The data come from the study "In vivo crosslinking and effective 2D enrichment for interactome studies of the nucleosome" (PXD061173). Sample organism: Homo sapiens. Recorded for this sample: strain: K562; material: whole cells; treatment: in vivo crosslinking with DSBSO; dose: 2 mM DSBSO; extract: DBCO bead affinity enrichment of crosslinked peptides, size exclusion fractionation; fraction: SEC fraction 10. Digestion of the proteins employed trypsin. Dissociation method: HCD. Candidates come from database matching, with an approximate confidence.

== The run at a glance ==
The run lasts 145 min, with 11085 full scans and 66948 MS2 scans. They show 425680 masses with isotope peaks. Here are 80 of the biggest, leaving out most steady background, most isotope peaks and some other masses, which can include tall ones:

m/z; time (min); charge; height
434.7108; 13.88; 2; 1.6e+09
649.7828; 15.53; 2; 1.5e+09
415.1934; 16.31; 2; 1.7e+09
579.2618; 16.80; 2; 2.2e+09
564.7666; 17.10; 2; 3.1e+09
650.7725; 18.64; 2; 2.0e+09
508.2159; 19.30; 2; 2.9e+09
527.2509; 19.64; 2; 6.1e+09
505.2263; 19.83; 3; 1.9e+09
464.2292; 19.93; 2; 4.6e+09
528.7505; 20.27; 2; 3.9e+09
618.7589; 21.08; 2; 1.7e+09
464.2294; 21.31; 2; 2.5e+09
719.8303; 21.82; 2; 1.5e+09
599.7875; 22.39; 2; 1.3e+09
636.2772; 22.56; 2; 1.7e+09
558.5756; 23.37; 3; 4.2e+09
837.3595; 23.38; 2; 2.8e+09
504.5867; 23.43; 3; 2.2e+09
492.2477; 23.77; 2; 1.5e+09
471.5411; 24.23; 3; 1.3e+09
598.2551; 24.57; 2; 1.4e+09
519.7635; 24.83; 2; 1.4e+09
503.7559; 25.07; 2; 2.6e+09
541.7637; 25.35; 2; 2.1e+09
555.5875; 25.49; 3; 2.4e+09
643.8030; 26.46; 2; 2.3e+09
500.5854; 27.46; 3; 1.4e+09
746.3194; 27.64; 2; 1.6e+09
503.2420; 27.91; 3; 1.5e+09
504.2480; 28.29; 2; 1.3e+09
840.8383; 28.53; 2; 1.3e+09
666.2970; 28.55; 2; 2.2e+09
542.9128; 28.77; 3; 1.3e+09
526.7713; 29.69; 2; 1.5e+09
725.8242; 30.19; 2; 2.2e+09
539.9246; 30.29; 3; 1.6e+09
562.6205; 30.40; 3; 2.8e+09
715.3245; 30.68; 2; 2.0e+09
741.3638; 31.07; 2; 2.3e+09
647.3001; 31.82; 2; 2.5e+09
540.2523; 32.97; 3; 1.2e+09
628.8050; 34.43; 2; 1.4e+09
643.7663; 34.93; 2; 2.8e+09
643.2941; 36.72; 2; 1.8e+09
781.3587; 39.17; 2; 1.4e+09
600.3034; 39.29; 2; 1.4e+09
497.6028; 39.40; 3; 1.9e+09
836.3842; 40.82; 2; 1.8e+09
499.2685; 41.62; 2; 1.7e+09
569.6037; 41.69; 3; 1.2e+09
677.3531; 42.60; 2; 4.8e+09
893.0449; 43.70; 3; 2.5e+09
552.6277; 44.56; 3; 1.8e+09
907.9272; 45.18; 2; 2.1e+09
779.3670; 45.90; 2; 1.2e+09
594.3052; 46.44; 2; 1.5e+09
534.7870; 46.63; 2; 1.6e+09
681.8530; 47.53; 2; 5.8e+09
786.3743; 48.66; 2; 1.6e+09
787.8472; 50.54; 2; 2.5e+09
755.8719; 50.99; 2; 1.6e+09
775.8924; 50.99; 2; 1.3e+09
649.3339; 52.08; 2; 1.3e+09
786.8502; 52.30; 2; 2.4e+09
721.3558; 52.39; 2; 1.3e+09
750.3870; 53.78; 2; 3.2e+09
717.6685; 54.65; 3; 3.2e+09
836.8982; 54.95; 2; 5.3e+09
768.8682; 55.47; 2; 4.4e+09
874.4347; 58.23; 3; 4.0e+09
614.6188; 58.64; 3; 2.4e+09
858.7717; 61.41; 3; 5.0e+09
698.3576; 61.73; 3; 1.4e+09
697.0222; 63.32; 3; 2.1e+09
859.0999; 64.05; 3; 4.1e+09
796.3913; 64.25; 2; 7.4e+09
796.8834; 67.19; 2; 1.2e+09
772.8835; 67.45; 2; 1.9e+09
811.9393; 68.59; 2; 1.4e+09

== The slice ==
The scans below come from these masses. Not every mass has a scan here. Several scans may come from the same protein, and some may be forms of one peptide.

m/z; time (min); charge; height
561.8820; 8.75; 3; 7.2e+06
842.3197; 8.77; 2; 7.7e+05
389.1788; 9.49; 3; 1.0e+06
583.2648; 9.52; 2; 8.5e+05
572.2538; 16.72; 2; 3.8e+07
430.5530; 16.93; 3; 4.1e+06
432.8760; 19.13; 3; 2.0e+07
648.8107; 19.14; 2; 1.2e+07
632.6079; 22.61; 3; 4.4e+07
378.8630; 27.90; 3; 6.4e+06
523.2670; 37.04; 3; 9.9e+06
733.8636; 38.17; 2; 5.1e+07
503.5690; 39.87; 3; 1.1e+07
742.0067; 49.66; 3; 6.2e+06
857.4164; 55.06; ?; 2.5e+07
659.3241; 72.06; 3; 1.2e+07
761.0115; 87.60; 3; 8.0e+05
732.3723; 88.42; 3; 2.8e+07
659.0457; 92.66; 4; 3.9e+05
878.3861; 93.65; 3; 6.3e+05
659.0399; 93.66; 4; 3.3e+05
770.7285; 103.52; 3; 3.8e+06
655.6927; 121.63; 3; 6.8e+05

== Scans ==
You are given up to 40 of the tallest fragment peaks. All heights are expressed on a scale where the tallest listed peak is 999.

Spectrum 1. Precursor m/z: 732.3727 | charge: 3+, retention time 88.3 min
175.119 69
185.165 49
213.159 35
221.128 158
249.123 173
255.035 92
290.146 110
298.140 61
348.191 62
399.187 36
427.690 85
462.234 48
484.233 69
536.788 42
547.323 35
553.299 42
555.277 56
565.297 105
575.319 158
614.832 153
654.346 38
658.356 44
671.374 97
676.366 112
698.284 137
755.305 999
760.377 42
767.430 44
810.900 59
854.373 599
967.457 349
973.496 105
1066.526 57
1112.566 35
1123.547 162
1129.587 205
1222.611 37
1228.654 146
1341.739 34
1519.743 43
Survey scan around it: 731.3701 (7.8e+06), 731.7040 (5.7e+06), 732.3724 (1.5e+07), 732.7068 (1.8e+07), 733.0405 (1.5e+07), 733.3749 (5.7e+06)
Top hit: no peptide assigned

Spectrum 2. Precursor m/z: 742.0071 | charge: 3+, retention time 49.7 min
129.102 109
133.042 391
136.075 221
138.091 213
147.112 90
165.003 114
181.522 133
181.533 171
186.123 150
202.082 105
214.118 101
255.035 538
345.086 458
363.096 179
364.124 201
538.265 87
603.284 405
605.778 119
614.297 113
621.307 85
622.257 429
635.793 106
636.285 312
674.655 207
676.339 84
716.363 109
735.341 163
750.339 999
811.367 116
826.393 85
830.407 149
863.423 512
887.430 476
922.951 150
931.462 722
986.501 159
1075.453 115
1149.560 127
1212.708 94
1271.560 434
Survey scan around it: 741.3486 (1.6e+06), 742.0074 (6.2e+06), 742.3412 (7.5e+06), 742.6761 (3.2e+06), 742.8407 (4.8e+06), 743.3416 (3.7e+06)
Top hit: DSC[+57.0215]PLDC[+57.0215]KVYVGNLGNNGNK [90%]
From: Serine/arginine-rich splicing factor 3 (SRSF3, P84103)
Marked peaks:
y1: 147.112
y6: 603.284
y7: 716.363
y8: 830.407
y9: 887.430
y10: 986.501
y11: 1149.560
y15^2: 826.393
y17^2: 931.462
y17^3: 621.307
y18^3: 674.655
b3: 363.096
b9: 1075.453
b14^2: 811.367
y1-H2O: 129.102
y17-NH3^2: 922.951
b3-H2O: 345.086
int PLDC[+57.0215]K: 614.297
immonium C(cam): 133.042
immonium Y: 136.075

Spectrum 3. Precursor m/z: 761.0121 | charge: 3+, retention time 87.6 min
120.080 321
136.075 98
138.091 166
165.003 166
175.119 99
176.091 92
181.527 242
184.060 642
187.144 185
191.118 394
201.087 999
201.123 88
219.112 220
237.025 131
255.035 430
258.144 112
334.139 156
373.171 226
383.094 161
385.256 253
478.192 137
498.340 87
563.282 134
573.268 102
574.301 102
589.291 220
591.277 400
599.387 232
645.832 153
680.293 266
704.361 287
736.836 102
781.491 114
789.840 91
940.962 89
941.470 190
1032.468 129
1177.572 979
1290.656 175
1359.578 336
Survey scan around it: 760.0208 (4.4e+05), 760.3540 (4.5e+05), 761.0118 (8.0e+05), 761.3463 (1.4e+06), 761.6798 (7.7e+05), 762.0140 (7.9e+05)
Top hit: no confident match

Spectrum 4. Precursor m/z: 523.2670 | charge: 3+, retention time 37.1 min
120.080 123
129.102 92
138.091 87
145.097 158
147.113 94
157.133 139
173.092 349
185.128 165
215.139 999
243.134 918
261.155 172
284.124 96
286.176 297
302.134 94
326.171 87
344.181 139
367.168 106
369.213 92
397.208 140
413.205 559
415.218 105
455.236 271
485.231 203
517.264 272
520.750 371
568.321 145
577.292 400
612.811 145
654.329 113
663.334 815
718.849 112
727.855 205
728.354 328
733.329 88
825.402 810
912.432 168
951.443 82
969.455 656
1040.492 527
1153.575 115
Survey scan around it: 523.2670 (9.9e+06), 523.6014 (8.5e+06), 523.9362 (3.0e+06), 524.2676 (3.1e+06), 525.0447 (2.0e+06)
Top hit: IETALAGSPC[+57.0215]LGHNK [99%]
From: Unconventional myosin-XIX (MYO19, Q96H55)
Marked peaks:
y1: 147.113
y2: 261.155
y4: 455.236
y5: 568.321
y6: 728.354
y7: 825.402
y7^2: 413.205
y8: 912.432
y9: 969.455
y9^2: 485.231
y10: 1040.492
y10^2: 520.750
y11: 1153.575
y11^2: 577.292
y12^2: 612.811
y13^2: 663.334
y14^2: 727.855
b2: 243.134
b3: 344.181
b4: 415.218
b13^2: 654.329
y1-H2O: 129.102
y9-H2O: 951.443
y14-H2O^2: 718.849
b3-H2O: 326.171
b4-H2O: 397.208
a2: 215.139
parent-H2O^3: 517.264
int TA-CO: 145.097
int AL-CO: 157.133
int TA: 173.092
int AL: 185.128
int ETA-H2O: 284.124
int TAL: 286.176
int ETA: 302.134

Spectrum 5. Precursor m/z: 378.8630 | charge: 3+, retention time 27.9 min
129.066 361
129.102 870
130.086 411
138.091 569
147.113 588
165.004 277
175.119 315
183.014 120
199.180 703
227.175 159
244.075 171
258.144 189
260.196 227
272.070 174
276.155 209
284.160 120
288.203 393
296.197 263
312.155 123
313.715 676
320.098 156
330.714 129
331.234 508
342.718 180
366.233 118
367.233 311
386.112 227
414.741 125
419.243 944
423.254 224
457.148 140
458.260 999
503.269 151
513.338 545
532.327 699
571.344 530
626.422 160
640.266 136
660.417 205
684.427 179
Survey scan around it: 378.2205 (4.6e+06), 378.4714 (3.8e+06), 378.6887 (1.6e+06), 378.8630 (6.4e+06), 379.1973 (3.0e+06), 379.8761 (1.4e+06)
Top hit: EC[+57.0215]NAKIMIR [99%]
From: Splicing factor 1 (SF1, Q15637)
Marked peaks:
y1: 175.119
y2: 288.203
y3: 419.243
y4: 532.327
y5: 660.417
y5^2: 330.714
y6^2: 366.233
y7^2: 423.254
y8^2: 503.269
y7-NH3^2: 414.741
b2-H2O: 272.070
b3-H2O: 386.112
b4-H2O: 457.148

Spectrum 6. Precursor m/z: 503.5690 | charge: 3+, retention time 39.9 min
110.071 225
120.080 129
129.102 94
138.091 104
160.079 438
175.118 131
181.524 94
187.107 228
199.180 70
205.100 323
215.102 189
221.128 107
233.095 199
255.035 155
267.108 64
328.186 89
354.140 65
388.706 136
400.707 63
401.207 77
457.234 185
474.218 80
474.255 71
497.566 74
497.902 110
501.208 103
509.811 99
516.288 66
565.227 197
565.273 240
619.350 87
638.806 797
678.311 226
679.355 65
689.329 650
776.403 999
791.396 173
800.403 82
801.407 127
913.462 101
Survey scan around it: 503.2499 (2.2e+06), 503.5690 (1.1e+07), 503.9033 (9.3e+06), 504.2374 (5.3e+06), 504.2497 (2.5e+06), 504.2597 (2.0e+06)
Top hit: MTFSEHPYNNLR [99%]
From: Cyclin-dependent kinase 11A (CDK11A, Q9UQ88) (or a close relative)
Marked peaks:
y1: 175.118
y4: 516.288
y5: 679.355
y6: 776.403
y6^2: 388.706
y7: 913.462
y7^2: 457.234
y9^2: 565.273
y10^2: 638.806
y11^2: 689.329
b2: 233.095
a2: 205.100
parent-H2O^3: 497.566
int EH: 267.108
int SEH: 354.140
int FSEH: 501.208
immonium H: 110.071
immonium F: 120.080
parent-H2O^3 isotope: 497.902

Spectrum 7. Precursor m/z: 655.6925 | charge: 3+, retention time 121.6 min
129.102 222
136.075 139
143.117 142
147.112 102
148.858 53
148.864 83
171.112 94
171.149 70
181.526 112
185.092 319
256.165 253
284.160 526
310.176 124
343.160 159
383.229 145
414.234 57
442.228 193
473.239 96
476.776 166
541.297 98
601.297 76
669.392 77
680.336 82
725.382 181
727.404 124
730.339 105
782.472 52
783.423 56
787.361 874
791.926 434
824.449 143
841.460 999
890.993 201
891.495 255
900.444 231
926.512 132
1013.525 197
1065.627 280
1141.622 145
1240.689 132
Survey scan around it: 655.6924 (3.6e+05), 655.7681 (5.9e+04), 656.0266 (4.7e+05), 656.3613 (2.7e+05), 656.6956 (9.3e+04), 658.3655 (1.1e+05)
Top hit: [+42.0106]-AAVVENVVKLLGEQYYK [99%]
From: Zinc finger protein ubi-d4 (DPF2, Q92785)
Marked peaks:
y1: 147.112
y2: 310.176
y3: 473.239
y4: 601.297
y5: 730.339
y6: 787.361
y7: 900.444
y8: 1013.525
y9: 1141.622
y10: 1240.689
y12^2: 727.404
y13^2: 791.926
y14^2: 841.460
y15^2: 890.993
y16^2: 926.512
b2: 185.092
b3: 284.160
b4: 383.229
b7: 725.382
b8: 824.449
b9^2: 476.776
b10: 1065.627
y1-H2O: 129.102
a3: 256.165
int AV-CO: 143.117
int AV: 171.112
int VEN: 343.160
int VVEN: 442.228
immonium Y: 136.075
y15^2 isotope: 891.495

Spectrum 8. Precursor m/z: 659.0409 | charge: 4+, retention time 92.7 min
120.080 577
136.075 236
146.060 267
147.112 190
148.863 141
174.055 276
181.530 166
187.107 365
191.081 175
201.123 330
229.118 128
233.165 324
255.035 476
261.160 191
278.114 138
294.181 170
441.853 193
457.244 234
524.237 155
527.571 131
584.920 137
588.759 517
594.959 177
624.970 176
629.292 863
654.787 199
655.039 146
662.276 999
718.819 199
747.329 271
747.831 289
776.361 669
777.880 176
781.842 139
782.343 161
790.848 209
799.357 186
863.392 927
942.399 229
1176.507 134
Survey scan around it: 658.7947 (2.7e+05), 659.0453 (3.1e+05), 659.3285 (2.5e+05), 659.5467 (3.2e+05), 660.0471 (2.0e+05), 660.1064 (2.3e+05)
Top hit: DVYHHTFFEM[+15.9949]LGSW[+3.9949]SFGDYFK [90%]
From: Alanine--tRNA ligase, cytoplasmic (AARS1, P49588)
Marked peaks:
y1: 147.112
y2: 294.181
y3: 457.244
y5: 629.292
y6: 776.361
y7: 863.392
b8^2: 524.237
b9: 1176.507
b9^2: 588.759
b10^2: 662.276
b10^3: 441.853
b11^2: 718.819
b12^2: 747.329
b13^2: 790.848
b13^3: 527.571
b13-H2O^2: 781.842
a2: 187.107
parent-NH3^4: 654.787
int SW[+3.9949]: 278.114
immonium F: 120.080
immonium Y: 136.075
parent-NH3^4 isotope: 655.039
b12^2 isotope: 747.831
b13-H2O^2 isotope: 782.343

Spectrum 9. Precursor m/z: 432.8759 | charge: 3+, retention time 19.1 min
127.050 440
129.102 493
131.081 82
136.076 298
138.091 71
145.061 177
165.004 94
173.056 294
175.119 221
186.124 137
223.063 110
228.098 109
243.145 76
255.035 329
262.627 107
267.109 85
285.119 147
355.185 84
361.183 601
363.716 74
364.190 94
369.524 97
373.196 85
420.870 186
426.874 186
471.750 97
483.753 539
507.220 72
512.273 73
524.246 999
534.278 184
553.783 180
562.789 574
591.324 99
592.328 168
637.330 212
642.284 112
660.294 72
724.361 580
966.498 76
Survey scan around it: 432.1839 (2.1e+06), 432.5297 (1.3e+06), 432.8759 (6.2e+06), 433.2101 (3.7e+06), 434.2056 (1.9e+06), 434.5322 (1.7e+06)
Top hit: GDGTGGKSIYGER [99%]
From: Peptidyl-prolyl cis-trans isomerase B (PPIB, P23284)
Marked peaks:
y1: 175.119
y3: 361.183
y4: 524.246
y4^2: 262.627
y5: 637.330
y6: 724.361
y9: 966.498
y9^2: 483.753
y10^2: 534.278
y11^2: 562.789
b2: 173.056
b8: 660.294
y4-NH3: 507.220
y11-H2O^2: 553.783
b8-H2O: 642.284
a2: 145.061
parent-H2O^3: 426.874
int GK: 186.124
int GGK: 243.145
immonium Y: 136.076

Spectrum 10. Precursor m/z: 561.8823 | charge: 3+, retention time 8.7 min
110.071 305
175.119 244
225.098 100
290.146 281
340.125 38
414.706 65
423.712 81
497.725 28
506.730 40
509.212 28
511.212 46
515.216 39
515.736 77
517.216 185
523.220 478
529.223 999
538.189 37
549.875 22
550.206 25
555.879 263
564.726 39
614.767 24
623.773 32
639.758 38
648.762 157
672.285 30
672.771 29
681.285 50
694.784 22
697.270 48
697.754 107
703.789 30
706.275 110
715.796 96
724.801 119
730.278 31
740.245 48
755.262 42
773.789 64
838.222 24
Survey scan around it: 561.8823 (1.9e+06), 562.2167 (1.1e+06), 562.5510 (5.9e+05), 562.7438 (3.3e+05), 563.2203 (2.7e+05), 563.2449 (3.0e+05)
Top hit: HSDTDS[+79.9663]DRREDDR [98%]
From: Translocation protein SEC62 (SEC62, Q99442)
Marked peaks:
y1: 175.119
y2: 290.146
y6^2: 423.712
y8^2: 564.726
y11^2: 730.278
y12^2: 773.789
b2: 225.098
b3: 340.125
b7: 838.222
b11^2: 697.754
b12^2: 755.262
y6-H2O^2: 414.706
y8-H3PO4^2: 515.736
y10-H3PO4^2: 623.773
y11-H3PO4^2: 681.285
y12-H3PO4^2: 724.801
b5-H2O: 538.189
b7-H3PO4: 740.245
b11-H3PO4^2: 648.762
b12-H3PO4^2: 706.275
parent-H3PO4^3: 529.223
parent-H2O^3: 555.879
immonium H: 110.071

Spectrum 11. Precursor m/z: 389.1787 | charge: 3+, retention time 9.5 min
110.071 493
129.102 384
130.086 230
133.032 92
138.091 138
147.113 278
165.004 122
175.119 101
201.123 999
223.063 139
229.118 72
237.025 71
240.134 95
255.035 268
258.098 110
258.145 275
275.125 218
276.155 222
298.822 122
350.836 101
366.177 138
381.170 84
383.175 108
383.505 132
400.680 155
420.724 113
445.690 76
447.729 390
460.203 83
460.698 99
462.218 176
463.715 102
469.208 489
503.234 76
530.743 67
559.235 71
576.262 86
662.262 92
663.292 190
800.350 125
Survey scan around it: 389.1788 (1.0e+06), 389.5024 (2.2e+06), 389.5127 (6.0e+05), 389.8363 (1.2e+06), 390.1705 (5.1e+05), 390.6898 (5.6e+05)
Top hit: DLHHSNGEEK [99%]
From: Polypeptide N-acetylgalactosaminyltransferase 2 (GALNT2, Q10471)
Marked peaks:
y1: 147.113
y2: 276.155
y4: 462.218
y5: 576.262
y6: 663.292
y7: 800.350
y7^2: 400.680
y8^2: 469.208
y9^3: 350.836
b2: 229.118
b3: 366.177
b4: 503.234
b7^2: 381.170
b8^2: 445.690
y1-H2O: 129.102
y1-NH3: 130.086
y2-H2O: 258.145
y5-NH3: 559.235
y8-H2O^2: 460.203
y8-NH3^2: 460.698
a2: 201.123
parent-H2O^3: 383.175
parent-NH3^3: 383.505
int HH: 275.125
immonium H: 110.071

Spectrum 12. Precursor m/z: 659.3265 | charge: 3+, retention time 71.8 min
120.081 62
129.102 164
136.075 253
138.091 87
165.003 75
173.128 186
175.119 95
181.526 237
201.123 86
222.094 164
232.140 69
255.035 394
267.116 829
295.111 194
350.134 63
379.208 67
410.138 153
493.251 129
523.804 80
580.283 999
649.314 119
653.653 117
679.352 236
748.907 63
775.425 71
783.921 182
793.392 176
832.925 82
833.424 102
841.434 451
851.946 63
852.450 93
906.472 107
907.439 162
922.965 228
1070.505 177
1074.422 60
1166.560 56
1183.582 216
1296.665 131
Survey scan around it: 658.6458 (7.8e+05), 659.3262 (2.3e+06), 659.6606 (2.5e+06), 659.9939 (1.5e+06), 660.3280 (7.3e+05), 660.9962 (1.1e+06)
Top hit: MYDAAKLLYNNVSNFGR [99%]
From: Clathrin heavy chain 1 (CLTC, Q00610)
Marked peaks:
y1: 175.119
y2: 232.140
y3: 379.208
y4: 493.251
y5: 580.283
y6: 679.352
y8: 907.439
y9: 1070.505
y11: 1296.665
y14^2: 783.921
y15^2: 841.434
y16^2: 922.965
b2: 295.111
b3: 410.138
b7: 793.392
b8: 906.472
b10: 1183.582
b11^2: 649.314
y15-NH3^2: 832.925
b10-NH3: 1166.560
a2: 267.116
parent-NH3^3: 653.653
int YDA: 350.134
immonium F: 120.081
immonium Y: 136.075
y15-NH3^2 isotope: 833.424

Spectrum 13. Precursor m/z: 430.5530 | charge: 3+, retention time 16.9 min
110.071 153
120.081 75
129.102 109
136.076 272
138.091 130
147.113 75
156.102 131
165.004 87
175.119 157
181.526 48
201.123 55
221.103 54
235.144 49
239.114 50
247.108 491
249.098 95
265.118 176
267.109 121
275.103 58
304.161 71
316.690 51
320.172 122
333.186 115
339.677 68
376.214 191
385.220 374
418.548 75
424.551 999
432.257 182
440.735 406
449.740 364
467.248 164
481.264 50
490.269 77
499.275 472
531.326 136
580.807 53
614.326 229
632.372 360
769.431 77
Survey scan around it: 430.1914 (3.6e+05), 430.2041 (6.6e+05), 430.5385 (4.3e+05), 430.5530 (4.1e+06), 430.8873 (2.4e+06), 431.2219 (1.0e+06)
Top hit: EYVEHTVKER [99%]
From: DnaJ homolog subfamily C member 8 (DNAJC8, O75937)
Marked peaks:
y1: 175.119
y2: 304.161
y3: 432.257
y4: 531.326
y5: 632.372
y5^2: 316.690
y6: 769.431
y6^2: 385.220
y7^2: 449.740
y8^2: 499.275
y8^3: 333.186
y9^2: 580.807
y6-H2O^2: 376.214
y7-H2O^2: 440.735
y8-H2O^2: 490.269
b2-H2O: 275.103
a2: 265.118
parent-H2O^3: 424.551
int TV: 201.123
int HT-H2O: 221.103
int HT: 239.114
int EH-H2O: 249.098
int EH: 267.109
immonium H: 110.071
immonium Y: 136.076

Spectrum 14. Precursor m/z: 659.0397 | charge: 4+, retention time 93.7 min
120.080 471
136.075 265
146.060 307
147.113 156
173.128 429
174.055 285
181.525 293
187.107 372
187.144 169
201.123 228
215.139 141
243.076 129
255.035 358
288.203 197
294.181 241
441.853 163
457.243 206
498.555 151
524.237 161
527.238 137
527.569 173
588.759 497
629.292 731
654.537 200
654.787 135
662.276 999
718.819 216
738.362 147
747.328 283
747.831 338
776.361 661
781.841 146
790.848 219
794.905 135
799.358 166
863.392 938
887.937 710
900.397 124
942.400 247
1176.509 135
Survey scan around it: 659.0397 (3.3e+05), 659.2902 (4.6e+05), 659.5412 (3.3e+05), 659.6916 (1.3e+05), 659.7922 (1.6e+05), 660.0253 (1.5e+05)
Same precursor as scan 8. Shared peaks include that scan's b13^2, b13^3, y1, y2, y3, y5, y6 and y7.
Top hit: DVYHHTFFEM[+15.9949]LGSW[+3.9949]SFGDYFK [90%]
From: Alanine--tRNA ligase, cytoplasmic (AARS1, P49588)
Marked peaks:
y1: 147.113
y2: 294.181
y3: 457.243
y5: 629.292
y6: 776.361
y7: 863.392
y8^2: 527.238
b7: 900.397
b8^2: 524.237
b9: 1176.509
b9^2: 588.759
b10^2: 662.276
b10^3: 441.853
b11^2: 718.819
b12^2: 747.328
b12^3: 498.555
b13^2: 790.848
b13^3: 527.569
b13-H2O^2: 781.841
a2: 187.107
parent-H2O^4: 654.537
parent-NH3^4: 654.787
immonium F: 120.080
immonium Y: 136.075
b12^2 isotope: 747.831

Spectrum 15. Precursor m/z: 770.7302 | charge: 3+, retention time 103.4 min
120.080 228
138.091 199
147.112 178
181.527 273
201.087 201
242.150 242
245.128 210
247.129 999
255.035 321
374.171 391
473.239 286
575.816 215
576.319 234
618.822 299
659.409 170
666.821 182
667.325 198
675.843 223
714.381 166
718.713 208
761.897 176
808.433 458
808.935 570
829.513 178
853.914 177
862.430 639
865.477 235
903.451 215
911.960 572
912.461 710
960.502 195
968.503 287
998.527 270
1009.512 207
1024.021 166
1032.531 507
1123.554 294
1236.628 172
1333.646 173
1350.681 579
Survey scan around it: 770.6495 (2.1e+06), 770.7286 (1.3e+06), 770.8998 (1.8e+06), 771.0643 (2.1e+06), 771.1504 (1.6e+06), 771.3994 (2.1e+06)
Top hit: LTRPGSSYFNLNPFEVLQID [90%]
From: DnaJ homolog subfamily C member 8 (DNAJC8, O75937)
Marked peaks:
y2: 247.129
y8: 960.502
b9: 1009.512
b10: 1123.554
b11: 1236.628
b11^2: 618.822
b12: 1350.681
b12^2: 675.843
b16^2: 911.960
b17^2: 968.503
b18^2: 1032.531
b12-NH3: 1333.646
b12-NH3^2: 667.325
b15-NH3^2: 853.914
b16-NH3^2: 903.451
b18-NH3^2: 1024.021
int LQ: 242.150
int PF: 245.128
int PFE: 374.171
int PFEV: 473.239
int PFEVLQ: 714.381
immonium F: 120.080
b16^2 isotope: 912.461

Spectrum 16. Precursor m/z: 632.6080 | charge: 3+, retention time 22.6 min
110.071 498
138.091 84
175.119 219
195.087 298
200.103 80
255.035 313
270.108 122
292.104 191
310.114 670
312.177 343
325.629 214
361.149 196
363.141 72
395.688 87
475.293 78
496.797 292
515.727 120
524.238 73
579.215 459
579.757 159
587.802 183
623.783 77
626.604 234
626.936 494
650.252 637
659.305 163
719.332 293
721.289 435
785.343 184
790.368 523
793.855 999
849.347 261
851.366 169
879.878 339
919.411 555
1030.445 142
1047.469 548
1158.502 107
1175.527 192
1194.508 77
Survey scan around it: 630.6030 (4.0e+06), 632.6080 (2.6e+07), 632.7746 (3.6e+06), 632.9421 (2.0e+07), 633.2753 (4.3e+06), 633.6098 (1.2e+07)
Top hit: [-17.0265]-QSADHQAAEQFC[+57.0215]AFFR [90%]
From: Jerky protein homolog (JRK, O75564)
Marked peaks:
y1: 175.119
y9: 1175.527
y10^2: 623.783
b3: 270.108
b6: 650.252
b6^2: 325.629
b7: 721.289
b7^2: 361.149
y9-NH3: 1158.502
y9-NH3^2: 579.757
parent-H2O^3: 626.604
parent-NH3^3: 626.936
immonium H: 110.071

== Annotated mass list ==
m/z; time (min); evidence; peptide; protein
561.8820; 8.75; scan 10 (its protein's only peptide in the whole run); HSDTDS[+79.9663]DRREDDR; SEC62 (rests on one peptide)
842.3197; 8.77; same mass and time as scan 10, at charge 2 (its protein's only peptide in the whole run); HSDTDS[+79.9663]DRREDDR; SEC62 (rests on one peptide)
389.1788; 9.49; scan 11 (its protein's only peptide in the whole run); DLHHSNGEEK; GALNT2 (rests on one peptide)
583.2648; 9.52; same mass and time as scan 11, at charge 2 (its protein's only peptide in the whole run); DLHHSNGEEK; GALNT2 (rests on one peptide)
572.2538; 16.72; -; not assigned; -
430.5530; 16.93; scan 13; EYVEHTVKER; DNAJC8
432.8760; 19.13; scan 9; GDGTGGKSIYGER; PPIB
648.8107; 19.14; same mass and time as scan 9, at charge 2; GDGTGGKSIYGER; PPIB
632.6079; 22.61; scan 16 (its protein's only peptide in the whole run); [-17.0265]-QSADHQAAEQFC[+57.0215]AFFR; JRK (rests on one peptide)
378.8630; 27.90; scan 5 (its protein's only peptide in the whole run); EC[+57.0215]NAKIMIR; SF1 (rests on one peptide)
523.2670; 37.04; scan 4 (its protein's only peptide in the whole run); IETALAGSPC[+57.0215]LGHNK; MYO19 (rests on one peptide)
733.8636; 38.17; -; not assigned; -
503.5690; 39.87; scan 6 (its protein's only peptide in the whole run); MTFSEHPYNNLR; CDK11A (or a close relative) (rests on one peptide)
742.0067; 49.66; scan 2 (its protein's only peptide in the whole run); DSC[+57.0215]PLDC[+57.0215]KVYVGNLGNNGNK; SRSF3 (rests on one peptide)
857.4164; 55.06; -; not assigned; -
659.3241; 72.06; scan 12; MYDAAKLLYNNVSNFGR; CLTC
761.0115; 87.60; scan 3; not assigned; -
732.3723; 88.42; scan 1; not assigned; -
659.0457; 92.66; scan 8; DVYHHTFFEM[+15.9949]LGSW[+3.9949]SFGDYFK; AARS1
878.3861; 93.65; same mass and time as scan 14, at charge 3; DVYHHTFFEM[+15.9949]LGSW[+3.9949]SFGDYFK; AARS1
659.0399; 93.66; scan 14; DVYHHTFFEM[+15.9949]LGSW[+3.9949]SFGDYFK; AARS1
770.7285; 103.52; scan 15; LTRPGSSYFNLNPFEVLQID; DNAJC8
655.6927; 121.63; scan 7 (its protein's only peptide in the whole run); [+42.0106]-AAVVENVVKLLGEQYYK; DPF2 (rests on one peptide)

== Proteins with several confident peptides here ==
- Scans 13 and 15: 2 peptides of DnaJ homolog subfamily C member 8 (DNAJC8, O75937). These scans cover residues 46-65 and 128-137 of its 253 residues.